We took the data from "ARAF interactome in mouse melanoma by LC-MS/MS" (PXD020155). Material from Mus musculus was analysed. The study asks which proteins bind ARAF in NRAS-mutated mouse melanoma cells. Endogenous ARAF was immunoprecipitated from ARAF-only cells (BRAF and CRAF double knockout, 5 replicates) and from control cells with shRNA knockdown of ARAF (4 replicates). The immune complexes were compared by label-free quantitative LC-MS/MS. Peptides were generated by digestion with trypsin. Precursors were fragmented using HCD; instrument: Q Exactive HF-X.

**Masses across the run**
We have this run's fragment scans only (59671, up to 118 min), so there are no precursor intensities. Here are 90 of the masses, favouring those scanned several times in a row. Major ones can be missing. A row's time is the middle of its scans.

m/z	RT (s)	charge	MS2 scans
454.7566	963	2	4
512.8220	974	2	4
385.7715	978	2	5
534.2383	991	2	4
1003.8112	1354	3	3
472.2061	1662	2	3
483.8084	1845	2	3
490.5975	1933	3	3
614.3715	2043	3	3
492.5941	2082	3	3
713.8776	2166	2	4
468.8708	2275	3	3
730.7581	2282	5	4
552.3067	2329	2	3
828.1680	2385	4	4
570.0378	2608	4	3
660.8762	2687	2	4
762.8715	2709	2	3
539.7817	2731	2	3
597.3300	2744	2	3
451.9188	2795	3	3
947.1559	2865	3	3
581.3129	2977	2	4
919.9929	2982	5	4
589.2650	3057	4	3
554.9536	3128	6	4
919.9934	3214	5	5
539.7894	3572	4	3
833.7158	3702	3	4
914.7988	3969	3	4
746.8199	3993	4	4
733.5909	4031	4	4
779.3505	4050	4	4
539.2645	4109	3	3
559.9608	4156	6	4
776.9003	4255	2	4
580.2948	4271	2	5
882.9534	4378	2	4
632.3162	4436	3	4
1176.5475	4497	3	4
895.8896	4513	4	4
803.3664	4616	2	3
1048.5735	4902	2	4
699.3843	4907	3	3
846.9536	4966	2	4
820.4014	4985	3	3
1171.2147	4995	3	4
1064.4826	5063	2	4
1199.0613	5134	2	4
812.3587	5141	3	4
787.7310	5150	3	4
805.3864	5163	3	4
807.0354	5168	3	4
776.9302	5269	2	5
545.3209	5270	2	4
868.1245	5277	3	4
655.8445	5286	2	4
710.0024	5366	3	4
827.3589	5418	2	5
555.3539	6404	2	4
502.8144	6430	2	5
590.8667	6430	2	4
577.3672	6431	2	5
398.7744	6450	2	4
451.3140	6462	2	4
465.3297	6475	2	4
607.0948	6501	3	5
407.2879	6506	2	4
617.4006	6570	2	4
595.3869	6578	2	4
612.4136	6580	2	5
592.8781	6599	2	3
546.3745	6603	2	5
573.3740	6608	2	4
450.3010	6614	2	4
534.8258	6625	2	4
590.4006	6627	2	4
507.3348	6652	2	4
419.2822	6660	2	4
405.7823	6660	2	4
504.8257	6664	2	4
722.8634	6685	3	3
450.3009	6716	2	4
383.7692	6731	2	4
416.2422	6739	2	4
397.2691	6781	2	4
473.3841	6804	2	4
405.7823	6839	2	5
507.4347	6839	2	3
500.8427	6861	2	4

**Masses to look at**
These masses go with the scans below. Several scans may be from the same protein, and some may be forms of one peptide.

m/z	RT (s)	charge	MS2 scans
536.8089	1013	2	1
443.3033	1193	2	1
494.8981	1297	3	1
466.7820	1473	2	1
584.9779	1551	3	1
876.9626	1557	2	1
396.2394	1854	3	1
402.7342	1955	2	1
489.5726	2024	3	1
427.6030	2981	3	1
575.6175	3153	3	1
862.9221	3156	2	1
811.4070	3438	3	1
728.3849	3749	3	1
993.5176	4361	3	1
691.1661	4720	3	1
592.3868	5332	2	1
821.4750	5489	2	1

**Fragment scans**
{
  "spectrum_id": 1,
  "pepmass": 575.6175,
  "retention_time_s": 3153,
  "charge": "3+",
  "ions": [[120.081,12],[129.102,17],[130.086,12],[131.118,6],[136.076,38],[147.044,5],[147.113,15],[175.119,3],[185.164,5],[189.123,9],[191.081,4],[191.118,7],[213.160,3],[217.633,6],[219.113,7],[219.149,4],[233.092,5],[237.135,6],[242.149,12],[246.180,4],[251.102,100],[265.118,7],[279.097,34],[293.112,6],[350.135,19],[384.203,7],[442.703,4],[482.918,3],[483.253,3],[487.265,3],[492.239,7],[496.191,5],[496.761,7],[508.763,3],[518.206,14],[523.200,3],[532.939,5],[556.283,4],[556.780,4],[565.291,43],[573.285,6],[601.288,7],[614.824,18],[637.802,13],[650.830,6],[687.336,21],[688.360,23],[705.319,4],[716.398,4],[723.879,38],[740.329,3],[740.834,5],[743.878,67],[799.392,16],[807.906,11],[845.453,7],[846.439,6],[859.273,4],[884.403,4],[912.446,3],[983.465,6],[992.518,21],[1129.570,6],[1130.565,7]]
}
Peak identities: y1 147.113; y2 246.180; y7 716.398; y8 845.453; y9 992.518; y9^2 496.761; y10 1129.570; y10^2 565.291; y11^2 614.824; y12^2 688.360; y13^2 723.879; y13^3 482.918; b2 279.097; b3 350.135; b13^2 740.329; y1-H2O 129.102; y1-NH3 130.086; y10-H2O^2 556.283; y10-NH3^2 556.780; a2 251.102; internal AF-CO 191.118; internal AF 219.113; internal VH 237.135; internal AAV 242.149; internal FVH 384.203; immonium F 120.081; immonium Y 136.076; y13^3+i 483.253; b13^2+i 740.834; y10+i 1130.565
Assignment: DYAFVHFEDRGAAVK
Certainty: very high
Also possible: -
Source protein: Heterogeneous nuclear ribonucleoprotein Q (Hnrnpr, Q8VHM5)

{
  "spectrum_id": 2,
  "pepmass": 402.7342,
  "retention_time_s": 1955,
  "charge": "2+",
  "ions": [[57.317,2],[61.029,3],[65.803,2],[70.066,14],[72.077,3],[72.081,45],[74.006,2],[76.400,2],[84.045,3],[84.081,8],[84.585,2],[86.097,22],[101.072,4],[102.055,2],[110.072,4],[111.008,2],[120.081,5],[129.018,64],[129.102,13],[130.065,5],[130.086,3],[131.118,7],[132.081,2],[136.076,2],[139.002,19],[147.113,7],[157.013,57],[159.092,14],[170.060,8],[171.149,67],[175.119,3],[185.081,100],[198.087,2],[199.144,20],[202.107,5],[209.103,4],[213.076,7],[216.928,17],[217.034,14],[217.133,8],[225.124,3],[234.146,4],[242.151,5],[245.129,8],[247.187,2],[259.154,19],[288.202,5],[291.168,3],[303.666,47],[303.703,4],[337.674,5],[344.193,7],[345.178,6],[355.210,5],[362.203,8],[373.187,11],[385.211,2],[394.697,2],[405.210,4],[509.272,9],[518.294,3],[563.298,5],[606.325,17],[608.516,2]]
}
Peak identities: y1 147.113; y2 234.146; y3 362.203; y4 509.272; y5 606.325; y5^2 303.666; b2 199.144; y1-H2O 129.102; y1-NH3 130.086; y3-H2O 344.193; y3-NH3 345.178; a2 171.149; internal PFQ 373.187; immonium P 70.066; immonium V 72.081; immonium Q-NH3 84.045; immonium K-NH3 84.081; immonium Q 101.072; immonium F 120.081
Assignment: VVPFQSK
Certainty: very high
Also possible: -
Source protein: Guanine nucleotide-binding protein-like 3 (Gnl3, Q8CI11)

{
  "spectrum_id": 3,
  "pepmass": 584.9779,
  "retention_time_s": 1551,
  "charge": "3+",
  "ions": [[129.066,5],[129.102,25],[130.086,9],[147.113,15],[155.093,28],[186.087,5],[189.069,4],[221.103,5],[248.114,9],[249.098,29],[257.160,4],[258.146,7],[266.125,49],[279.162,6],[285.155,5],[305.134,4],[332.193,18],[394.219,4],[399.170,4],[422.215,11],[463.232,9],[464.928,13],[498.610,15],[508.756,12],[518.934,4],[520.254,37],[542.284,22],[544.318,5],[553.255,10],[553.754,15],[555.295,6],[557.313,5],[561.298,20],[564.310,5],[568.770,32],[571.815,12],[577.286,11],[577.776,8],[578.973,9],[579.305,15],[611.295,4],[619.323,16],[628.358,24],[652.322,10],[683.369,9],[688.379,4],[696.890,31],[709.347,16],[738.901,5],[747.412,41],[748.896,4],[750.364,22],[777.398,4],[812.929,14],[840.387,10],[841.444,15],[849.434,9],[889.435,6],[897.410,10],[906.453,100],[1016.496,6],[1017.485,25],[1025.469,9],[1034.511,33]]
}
Peak identities: y1 147.113; y5 544.318; y10^2 571.815; y11^2 628.358; y12^2 696.890; y13^2 747.412; y13^3 498.610; y14^2 812.929; y15^2 841.444; y15^3 561.298; b2 129.066; b6 611.295; y1-H2O 129.102; y1-NH3 130.086; y12-NH3^2 688.379; y13-NH3^2 738.901; b8-NH3 849.434; precursor-H2O^3 578.973; precursor-NH3^3 579.305
Assignment: AGMTHIVREVDRPGSK
Certainty: very high
Also possible: -
Source protein: Large ribosomal subunit protein uL3 (Rpl3, P27659)

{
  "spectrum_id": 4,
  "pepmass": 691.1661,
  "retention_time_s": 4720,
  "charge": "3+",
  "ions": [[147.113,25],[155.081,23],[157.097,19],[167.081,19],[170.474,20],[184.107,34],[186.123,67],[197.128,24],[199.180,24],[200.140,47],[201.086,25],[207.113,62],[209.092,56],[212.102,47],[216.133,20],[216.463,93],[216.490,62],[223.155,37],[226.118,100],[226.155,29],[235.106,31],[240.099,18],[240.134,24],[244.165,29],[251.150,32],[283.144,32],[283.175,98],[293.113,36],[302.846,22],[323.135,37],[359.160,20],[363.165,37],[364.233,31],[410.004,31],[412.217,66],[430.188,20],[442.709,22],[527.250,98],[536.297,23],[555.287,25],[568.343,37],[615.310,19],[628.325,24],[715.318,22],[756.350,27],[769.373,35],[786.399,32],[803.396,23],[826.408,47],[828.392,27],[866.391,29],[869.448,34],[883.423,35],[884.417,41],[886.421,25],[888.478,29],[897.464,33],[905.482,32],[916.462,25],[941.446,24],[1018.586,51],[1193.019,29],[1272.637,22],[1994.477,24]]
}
Peak identities: nothing assigned
Assignment: unknown

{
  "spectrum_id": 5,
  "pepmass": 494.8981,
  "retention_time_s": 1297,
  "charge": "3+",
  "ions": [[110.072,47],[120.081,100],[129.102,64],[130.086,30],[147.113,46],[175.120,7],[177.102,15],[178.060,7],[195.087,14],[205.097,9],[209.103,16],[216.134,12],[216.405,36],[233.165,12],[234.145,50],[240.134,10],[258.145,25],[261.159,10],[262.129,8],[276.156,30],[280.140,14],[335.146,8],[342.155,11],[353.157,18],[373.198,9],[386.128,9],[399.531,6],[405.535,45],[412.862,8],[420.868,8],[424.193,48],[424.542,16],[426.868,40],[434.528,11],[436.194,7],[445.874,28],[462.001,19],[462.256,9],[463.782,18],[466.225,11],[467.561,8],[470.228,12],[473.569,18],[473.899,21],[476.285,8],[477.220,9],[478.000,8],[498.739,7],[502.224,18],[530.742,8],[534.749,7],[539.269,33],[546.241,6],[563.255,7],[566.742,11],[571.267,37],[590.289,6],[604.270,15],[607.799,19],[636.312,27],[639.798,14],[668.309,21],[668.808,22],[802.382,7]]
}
Peak identities: y1 147.113; y2 276.156; y9^2 571.267; y10^2 639.798; y10^3 426.868; y11^2 668.309; y11^3 445.874; b2 205.097; b3 342.155; b8^2 466.225; b10^2 604.270; y1-H2O 129.102; y1-NH3 130.086; y2-H2O 258.145; y9-CH4SO^2 539.269; y10-CH4SO^2 607.799; y11-CH4SO^2 636.312; b9-H2O^2 530.742; a2 177.102; immonium H 110.072; immonium F 120.081; y11^2+i 668.808
Assignment: FGHGRFQTM(ox)EEK
Certainty: very high
Also possible: -
Source protein: Large ribosomal subunit protein uL3 (Rpl3, P27659)

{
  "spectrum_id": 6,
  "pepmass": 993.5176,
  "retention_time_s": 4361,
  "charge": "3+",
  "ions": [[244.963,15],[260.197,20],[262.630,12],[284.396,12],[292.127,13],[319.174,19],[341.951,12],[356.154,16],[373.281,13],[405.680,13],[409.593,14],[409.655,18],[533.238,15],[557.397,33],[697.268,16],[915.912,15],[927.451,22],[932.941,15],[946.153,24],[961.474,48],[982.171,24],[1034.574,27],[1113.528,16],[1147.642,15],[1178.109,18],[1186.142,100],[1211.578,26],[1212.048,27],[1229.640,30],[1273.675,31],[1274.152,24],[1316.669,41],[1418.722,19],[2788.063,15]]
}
Peak identities: y2 260.197; y3 373.281; y5 557.397; y9 1034.574; y10 1147.642; y21^2 1186.142; y22^2 1229.640; y24^2 1316.669; y26^2 1418.722; y26^3 946.153; b23^2 1211.578; internal GFS 292.127
Assignment: AAGFSSSPSWEGRKGPQTLSFQDIALLK
Certainty: high
Also possible: -
Source protein: ATP-dependent RNA helicase DHX29 (Dhx29, Q6PGC1)

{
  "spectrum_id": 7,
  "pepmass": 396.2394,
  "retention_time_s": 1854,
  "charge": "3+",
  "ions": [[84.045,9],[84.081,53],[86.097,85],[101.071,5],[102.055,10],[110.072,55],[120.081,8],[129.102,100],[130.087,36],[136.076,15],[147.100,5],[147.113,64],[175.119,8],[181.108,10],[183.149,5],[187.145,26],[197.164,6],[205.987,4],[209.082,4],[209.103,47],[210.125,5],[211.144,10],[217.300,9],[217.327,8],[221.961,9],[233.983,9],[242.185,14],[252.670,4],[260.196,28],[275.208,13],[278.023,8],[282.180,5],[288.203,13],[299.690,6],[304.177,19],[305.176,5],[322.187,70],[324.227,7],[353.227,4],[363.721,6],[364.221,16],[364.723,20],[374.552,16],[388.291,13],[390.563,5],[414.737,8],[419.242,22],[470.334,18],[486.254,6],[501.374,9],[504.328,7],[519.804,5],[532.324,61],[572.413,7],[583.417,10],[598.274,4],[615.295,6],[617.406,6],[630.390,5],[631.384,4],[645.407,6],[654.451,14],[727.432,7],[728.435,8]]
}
Peak identities: y1 147.113; y2 275.208; y3 388.291; y4 501.374; y5 572.413; b2 242.185; b4 486.254; b5 615.295; y1-H2O 129.102; y1-NH3 130.087; b5-NH3 598.274; precursor-NH3^3 390.563; immonium E-H2O 84.045; immonium K-NH3 84.081; immonium L/I 86.097; immonium E 102.055
Assignment: KLDEEALLKK
Certainty: very high
Also possible: -
Source protein: U4/U6.U5 tri-snRNP-associated protein 1 (Sart1, Q9Z315)

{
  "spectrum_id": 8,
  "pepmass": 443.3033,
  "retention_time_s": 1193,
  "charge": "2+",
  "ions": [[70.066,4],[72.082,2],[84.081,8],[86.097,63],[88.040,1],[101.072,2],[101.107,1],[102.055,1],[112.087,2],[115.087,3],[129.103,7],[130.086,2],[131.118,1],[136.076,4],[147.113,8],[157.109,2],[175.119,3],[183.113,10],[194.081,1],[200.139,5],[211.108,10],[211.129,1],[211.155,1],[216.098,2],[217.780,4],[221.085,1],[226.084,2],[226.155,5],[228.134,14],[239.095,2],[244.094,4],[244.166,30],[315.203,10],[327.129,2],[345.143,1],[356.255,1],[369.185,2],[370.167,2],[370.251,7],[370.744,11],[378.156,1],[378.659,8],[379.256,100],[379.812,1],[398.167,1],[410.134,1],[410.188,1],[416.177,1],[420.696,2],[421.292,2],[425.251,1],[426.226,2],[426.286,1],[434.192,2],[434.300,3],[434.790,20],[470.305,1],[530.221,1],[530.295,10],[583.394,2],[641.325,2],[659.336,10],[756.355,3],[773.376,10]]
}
Peak identities: y1 147.113; b4 470.305; b5 583.394; b6^2 370.251; y1-H2O 129.103; y1-NH3 130.086; precursor-H2O^2 434.300; precursor-NH3^2 434.790; immonium V 72.082; immonium K-NH3 84.081; immonium L/I 86.097; immonium K 101.107; immonium R-NH3 112.087
Assignment: RVLTLRK
Certainty: low
Also possible: RVITLRK (very low)
The I/L forms fit the peaks equally well.
Source protein: Large ribosomal subunit protein uL3 (Rpl3, P27659) (or a close relative), if the peptide is right
Likely interfering peptide: LNESQAPK/2 at m/z 443.74, with b2 228.134; y2 244.166; y3 315.203; y5 530.295; y6 659.336; y7 773.376

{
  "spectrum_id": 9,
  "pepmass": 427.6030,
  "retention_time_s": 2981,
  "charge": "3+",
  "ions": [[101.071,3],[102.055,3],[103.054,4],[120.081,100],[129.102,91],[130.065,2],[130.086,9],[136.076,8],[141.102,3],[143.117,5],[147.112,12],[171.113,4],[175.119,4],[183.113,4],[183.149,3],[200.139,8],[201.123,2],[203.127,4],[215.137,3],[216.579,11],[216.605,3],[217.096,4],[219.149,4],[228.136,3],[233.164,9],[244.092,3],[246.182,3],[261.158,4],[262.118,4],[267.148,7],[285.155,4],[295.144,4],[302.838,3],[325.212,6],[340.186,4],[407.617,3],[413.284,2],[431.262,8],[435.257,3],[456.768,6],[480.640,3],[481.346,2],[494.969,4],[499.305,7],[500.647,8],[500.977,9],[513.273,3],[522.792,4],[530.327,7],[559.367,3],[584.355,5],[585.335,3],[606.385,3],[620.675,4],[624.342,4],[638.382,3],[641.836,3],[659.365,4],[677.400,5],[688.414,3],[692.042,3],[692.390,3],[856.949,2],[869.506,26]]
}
Peak identities: y1 147.112; y2 246.182; y4 431.262; y5 530.327; y6 659.365; y8 869.506; y8^2 435.257; y9^2 499.305; y11^2 584.355; b2 171.113; y1-H2O 129.102; y1-NH3 130.086; a2 143.117; immonium E 102.055
Assignment: LGLKPLEVNAVK
Certainty: very high
Also possible: -
Source protein: U4/U6.U5 tri-snRNP-associated protein 1 (Sart1, Q9Z315)

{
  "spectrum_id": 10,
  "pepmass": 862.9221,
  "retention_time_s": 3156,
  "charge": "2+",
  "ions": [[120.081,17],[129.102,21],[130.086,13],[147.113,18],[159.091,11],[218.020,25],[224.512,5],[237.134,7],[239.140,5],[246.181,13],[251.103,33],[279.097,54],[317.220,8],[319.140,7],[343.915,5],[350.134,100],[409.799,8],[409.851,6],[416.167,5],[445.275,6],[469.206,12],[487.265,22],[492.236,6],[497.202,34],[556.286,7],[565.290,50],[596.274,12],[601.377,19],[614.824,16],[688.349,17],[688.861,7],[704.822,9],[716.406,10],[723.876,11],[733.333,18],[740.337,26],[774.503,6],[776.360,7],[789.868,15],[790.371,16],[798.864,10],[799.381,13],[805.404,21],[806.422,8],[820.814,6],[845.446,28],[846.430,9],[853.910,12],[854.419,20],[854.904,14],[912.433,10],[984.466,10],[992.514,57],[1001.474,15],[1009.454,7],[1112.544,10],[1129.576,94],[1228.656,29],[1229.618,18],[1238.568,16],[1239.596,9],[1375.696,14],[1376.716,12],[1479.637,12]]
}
The same neutral mass as scan 1, in a different charge state and at about the same time. Recurring here: that scan's y7, y8, y9, y10, y10^2, y11^2, y12^2 and y13^2.
Peak identities: y1 147.113; y2 246.181; y3 317.220; y5 445.275; y6 601.377; y7 716.406; y8 845.446; y9 992.514; y10 1129.576; y10^2 565.290; y11 1228.656; y11^2 614.824; y12 1375.696; y12^2 688.349; y13^2 723.876; y14^2 805.404; b2 279.097; b3 350.134; b4 497.202; b5 596.274; b6 733.333; b8 1009.454; b12^2 704.822; b13 1479.637; b13^2 740.337; b14^2 789.868; y1-H2O 129.102; y1-NH3 130.086; y10-NH3 1112.544; y10-H2O^2 556.286; a2 251.103; a4 469.206; precursor-H2O^2 853.910; precursor-NH3^2 854.419; internal VH 237.134; immonium F 120.081; b14^2+i 790.371
Assignment: DYAFVHFEDRGAAVK
Certainty: very high
Also possible: -
Source protein: Heterogeneous nuclear ribonucleoprotein Q (Hnrnpr, Q8VHM5)

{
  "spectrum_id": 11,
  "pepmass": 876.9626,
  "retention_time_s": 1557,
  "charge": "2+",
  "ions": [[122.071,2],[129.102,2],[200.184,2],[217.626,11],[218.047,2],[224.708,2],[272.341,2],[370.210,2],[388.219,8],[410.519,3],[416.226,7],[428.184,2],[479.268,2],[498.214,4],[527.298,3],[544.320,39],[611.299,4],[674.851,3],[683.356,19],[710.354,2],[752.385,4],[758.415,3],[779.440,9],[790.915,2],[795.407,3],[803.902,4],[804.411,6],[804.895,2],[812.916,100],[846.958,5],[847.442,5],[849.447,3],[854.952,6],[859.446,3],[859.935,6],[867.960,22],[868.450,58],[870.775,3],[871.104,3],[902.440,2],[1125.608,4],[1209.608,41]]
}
Peak identities: y4 388.219; y5 544.320; y7 758.415; b5 498.214; b6 611.299; b7 710.354; b11 1209.608; b12^2 683.356; b15^2 803.902; y1-H2O 129.102; y4-H2O 370.210; y5-NH3 527.298; y10-NH3 1125.608; y14-NH3^2 804.411; b8-NH3 849.447; b12-NH3^2 674.851; b15-NH3^2 795.407; precursor-H2O^2 867.960; precursor-NH3^2 868.450
Assignment: AGMTHIVREVDRPGSK
Certainty: high
Also possible: -
Source protein: Large ribosomal subunit protein uL3 (Rpl3, P27659)

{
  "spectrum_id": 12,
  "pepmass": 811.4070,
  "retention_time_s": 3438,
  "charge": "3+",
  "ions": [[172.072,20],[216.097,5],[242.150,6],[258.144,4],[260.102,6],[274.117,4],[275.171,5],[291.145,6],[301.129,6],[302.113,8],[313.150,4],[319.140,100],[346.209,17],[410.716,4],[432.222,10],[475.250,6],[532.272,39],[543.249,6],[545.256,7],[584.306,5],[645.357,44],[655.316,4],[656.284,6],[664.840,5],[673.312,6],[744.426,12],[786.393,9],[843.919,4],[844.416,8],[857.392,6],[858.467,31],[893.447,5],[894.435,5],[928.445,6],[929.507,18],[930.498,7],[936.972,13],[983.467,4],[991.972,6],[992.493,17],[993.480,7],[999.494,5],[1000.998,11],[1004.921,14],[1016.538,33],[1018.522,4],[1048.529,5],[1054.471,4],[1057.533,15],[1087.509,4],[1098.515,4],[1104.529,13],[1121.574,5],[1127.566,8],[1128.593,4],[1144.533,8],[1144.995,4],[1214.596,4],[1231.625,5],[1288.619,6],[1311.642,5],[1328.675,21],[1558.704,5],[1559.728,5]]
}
Peak identities: y2 275.171; y3 346.209; y4 475.250; y5 532.272; y6 645.357; y7 744.426; y8 858.467; y9 929.507; y10 1016.538; y12 1231.625; y13 1328.675; y13^2 664.840; y16^2 843.919; y17^2 893.447; y18^2 936.972; y19^2 1000.998; y20^2 1057.533; b2 172.072; b3 319.140; b4 432.222; b10 1104.529; b12 1288.619; b17^2 894.435; y2-NH3 258.144; y11-NH3 1127.566; y12-NH3 1214.596; y13-NH3 1311.642; y18-NH3^2 928.445; y19-NH3^2 992.493; y20-H2O^2 1048.529; b3-H2O 301.129; b3-NH3 302.113; b5-NH3 543.249; b10-NH3 1087.509; a3 291.145; internal QS 216.097; internal IQ 242.150; internal PSQ 313.150; y16^2+i 844.416
Assignment: NGFIQSVKDDPSQSANVLGEAQK
Certainty: moderate
Also possible: -

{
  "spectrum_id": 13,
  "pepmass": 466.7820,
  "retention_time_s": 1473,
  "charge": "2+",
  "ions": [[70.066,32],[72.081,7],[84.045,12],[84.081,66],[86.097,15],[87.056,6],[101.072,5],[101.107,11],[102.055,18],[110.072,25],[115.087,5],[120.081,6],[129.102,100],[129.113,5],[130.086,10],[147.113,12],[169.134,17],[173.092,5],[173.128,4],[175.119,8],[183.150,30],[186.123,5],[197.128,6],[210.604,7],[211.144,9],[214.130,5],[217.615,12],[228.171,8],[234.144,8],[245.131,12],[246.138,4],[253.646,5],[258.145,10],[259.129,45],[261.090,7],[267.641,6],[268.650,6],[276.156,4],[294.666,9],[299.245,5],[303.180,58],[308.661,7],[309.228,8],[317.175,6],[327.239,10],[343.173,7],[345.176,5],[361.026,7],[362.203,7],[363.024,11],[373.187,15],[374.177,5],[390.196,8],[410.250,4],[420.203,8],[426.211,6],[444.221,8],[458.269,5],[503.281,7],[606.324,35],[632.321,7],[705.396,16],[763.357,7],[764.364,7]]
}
Against scan 2, the neutral mass is about 128.10 Da heavier. The peaks in common include scan 2's y1, y2, y3 and y5. Moved by the same mass: scan 2's b2 to 327.239 (b3 here).
Peak identities: y1 147.113; y2 234.144; y3 362.203; y5 606.324; y6 705.396; b2 228.171; b3 327.239; y1-H2O 129.102; y1-NH3 130.086; y3-NH3 345.176; b2-NH3 211.144; b3-H2O 309.228; a1 101.107; a3 299.245; precursor-NH3^2 458.269; internal PFQ 373.187; immonium P 70.066; immonium V 72.081; immonium Q-NH3 84.045; immonium K-NH3 84.081; immonium Q 101.072; immonium F 120.081
Assignment: KVVPFQSK
Certainty: very high
Also possible: -
Source protein: Guanine nucleotide-binding protein-like 3 (Gnl3, Q8CI11)

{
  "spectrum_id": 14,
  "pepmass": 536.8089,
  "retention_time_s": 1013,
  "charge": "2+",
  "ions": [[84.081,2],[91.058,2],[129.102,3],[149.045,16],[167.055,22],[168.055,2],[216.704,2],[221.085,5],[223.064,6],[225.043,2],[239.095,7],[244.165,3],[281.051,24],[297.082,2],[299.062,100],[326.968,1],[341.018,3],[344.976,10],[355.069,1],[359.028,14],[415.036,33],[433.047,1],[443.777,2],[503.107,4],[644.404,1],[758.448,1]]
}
Peak identities: y5 644.404; y6 758.448; y7^2 443.777; y1-H2O 129.102; immonium K-NH3 84.081
Assignment: ADKNVELRK
Certainty: high
Also possible: -
Source protein: U4/U6.U5 tri-snRNP-associated protein 1 (Sart1, Q9Z315)

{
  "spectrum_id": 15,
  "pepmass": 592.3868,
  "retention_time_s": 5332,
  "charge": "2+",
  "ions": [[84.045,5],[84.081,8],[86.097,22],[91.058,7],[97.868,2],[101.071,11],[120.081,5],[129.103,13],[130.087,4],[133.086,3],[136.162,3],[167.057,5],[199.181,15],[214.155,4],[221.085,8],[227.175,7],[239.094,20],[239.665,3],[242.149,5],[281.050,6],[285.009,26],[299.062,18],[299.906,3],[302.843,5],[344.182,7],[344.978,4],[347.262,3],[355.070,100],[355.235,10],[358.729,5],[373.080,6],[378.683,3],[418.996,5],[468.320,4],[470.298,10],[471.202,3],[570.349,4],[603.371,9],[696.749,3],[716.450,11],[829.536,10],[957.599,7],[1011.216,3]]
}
Peak identities: y5 603.371; y6 716.450; y6^2 358.729; y7 829.536; y8 957.599; b2 227.175; b3 355.235; b4 468.320; y1-H2O 129.103; y1-NH3 130.087; y8-H2O^2 470.298; a2 199.181; internal ITE 344.182; immonium E-H2O 84.045; immonium K-NH3 84.081; immonium L/I 86.097; immonium Q 101.071
Assignment: ILQIITELIK
Certainty: high
Also possible: -
Source protein: ATP-dependent RNA helicase DHX29 (Dhx29, Q6PGC1)

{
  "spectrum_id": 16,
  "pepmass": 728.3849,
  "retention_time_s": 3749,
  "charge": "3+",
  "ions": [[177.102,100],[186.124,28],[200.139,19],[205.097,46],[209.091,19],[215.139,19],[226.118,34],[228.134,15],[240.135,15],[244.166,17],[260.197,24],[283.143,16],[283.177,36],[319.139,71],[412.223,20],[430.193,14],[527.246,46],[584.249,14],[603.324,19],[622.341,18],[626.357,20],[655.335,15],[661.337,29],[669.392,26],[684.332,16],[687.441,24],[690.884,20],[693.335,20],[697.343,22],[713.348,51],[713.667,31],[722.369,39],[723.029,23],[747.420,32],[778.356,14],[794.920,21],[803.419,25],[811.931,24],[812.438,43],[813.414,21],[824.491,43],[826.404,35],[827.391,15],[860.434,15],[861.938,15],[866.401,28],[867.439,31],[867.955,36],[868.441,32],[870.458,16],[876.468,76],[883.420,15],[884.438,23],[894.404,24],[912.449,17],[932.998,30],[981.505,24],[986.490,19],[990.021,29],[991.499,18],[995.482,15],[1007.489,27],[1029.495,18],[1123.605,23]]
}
Peak identities: y2 260.197; y4^2 244.166; y6 687.441; y7 824.491; y10 1123.605; y11^2 626.357; y12^2 690.884; y13^2 747.420; y14^2 811.931; y15^2 876.468; y16^2 932.998; y16^3 622.341; y17^2 990.021; b2 205.097; b3 319.139; y14-NH3^2 803.419; y15-NH3^2 867.955; y17-NH3^2 981.505; a2 177.102; precursor-H2O^3 722.369; internal NL-CO 200.139; internal NL 228.134; y14^2+i 812.438
Assignment: GFNLEELEKNNAHSIQVLK
Certainty: very high
Also possible: -
Source protein: Guanine nucleotide-binding protein-like 3 (Gnl3, Q8CI11)

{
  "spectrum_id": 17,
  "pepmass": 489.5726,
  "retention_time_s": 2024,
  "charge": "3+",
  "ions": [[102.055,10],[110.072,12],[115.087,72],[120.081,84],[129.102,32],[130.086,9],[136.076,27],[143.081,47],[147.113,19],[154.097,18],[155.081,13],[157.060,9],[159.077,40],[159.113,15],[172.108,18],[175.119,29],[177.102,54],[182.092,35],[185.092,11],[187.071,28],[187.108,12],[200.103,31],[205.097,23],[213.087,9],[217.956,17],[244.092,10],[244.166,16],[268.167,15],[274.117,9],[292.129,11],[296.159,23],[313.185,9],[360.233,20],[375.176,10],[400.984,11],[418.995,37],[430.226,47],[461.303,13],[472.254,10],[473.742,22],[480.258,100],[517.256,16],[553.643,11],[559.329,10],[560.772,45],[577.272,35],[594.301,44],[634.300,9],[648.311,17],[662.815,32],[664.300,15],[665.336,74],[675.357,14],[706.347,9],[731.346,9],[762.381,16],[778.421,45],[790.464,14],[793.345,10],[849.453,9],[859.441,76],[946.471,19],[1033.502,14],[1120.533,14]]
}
Peak identities: y1 147.113; y3 360.233; y5 675.357; y6 762.381; y7 859.441; y7^2 430.226; y8 946.471; y8^2 473.742; y9 1033.502; y9^2 517.256; y10 1120.533; y10^2 560.772; y11^2 634.300; y12^2 662.815; b2 143.081; b3 200.103; y1-H2O 129.102; y1-NH3 130.086; y4-NH3 472.254; b3-H2O 182.092; a2 115.087; a3 172.108; internal EG-CO 159.077; internal GF-CO 177.102; internal SP 185.092; internal EG 187.071; internal GF 205.097; internal SW 274.117; internal GFS 292.129; immonium E 102.055; immonium F 120.081
Assignment: AAGFSSSPSWEGRK
Certainty: very high
Also possible: -
Source protein: ATP-dependent RNA helicase DHX29 (Dhx29, Q6PGC1)

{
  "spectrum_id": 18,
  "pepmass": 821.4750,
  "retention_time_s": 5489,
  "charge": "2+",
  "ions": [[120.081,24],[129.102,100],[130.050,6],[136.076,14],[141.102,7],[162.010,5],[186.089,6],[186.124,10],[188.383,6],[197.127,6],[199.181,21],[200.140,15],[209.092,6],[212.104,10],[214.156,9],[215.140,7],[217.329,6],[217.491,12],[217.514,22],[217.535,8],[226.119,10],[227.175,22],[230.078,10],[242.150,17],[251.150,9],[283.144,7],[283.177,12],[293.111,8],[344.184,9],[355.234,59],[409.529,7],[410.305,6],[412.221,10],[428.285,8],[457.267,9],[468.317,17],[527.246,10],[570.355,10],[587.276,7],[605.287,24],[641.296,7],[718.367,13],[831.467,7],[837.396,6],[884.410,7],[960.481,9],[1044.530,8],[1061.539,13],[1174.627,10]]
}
Compared with scan 15, the neutral mass is about 458.18 Da heavier. Recurring here: that scan's b2, b3 and b4. Moved by the same mass: scan 15's y5 to 1061.539 (y9 here), y6 to 1174.627 (y10 here).
Peak identities: y5 605.287; y6 718.367; y7 831.467; y8 960.481; y9 1061.539; y10 1174.627; b2 227.175; b3 355.234; b4 468.317; y2-NH3 230.078; y5-H2O 587.276; y9-NH3 1044.530; a2 199.181; internal IITE 457.267
Assignment: ILQIITELIKTENN
Certainty: very high
Also possible: -
Source protein: ATP-dependent RNA helicase DHX29 (Dhx29, Q6PGC1)

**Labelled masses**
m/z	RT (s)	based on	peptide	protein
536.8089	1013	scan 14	ADKNVELRK	Sart1
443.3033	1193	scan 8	RVLTLRK (uncertain)	Rpl3 (or a close relative), if the peptide is right
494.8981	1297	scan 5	FGHGRFQTM(ox)EEK	Rpl3
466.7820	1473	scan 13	KVVPFQSK	Gnl3
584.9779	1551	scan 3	AGMTHIVREVDRPGSK	Rpl3
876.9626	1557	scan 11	AGMTHIVREVDRPGSK	Rpl3
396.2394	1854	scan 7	KLDEEALLKK	Sart1
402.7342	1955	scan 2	VVPFQSK	Gnl3
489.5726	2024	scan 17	AAGFSSSPSWEGRK	Dhx29
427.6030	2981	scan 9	LGLKPLEVNAVK	Sart1
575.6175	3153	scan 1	DYAFVHFEDRGAAVK	Hnrnpr
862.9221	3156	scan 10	DYAFVHFEDRGAAVK	Hnrnpr
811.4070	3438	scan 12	NGFIQSVKDDPSQSANVLGEAQK (uncertain)	-
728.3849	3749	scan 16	GFNLEELEKNNAHSIQVLK	Gnl3
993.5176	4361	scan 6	AAGFSSSPSWEGRKGPQTLSFQDIALLK	Dhx29
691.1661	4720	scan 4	unknown	-
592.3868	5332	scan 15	ILQIITELIK	Dhx29
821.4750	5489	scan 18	ILQIITELIKTENN	Dhx29

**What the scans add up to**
- Scans 2, 13 and 16: 3 peptides of Guanine nucleotide-binding protein-like 3 (Gnl3, Q8CI11). These scans cover residues 220-227 and 421-439 of its 538 residues.
- Scans 3, 5 and 11: 2 peptides of Large ribosomal subunit protein uL3 (Rpl3, P27659). These scans cover residues 51-66 and 374-385 of its 403 residues. Scan 8 may belong here too.
- Scans 6, 15, 17 and 18: 4 peptides of ATP-dependent RNA helicase DHX29 (Dhx29, Q6PGC1). These scans cover residues 1186-1213 and 1352-1365 of its 1365 residues.
- Scans 7, 9 and 14: 3 peptides of U4/U6.U5 tri-snRNP-associated protein 1 (Sart1, Q9Z315). These scans cover residues 130-141, 300-308 and 755-764 of its 806 residues.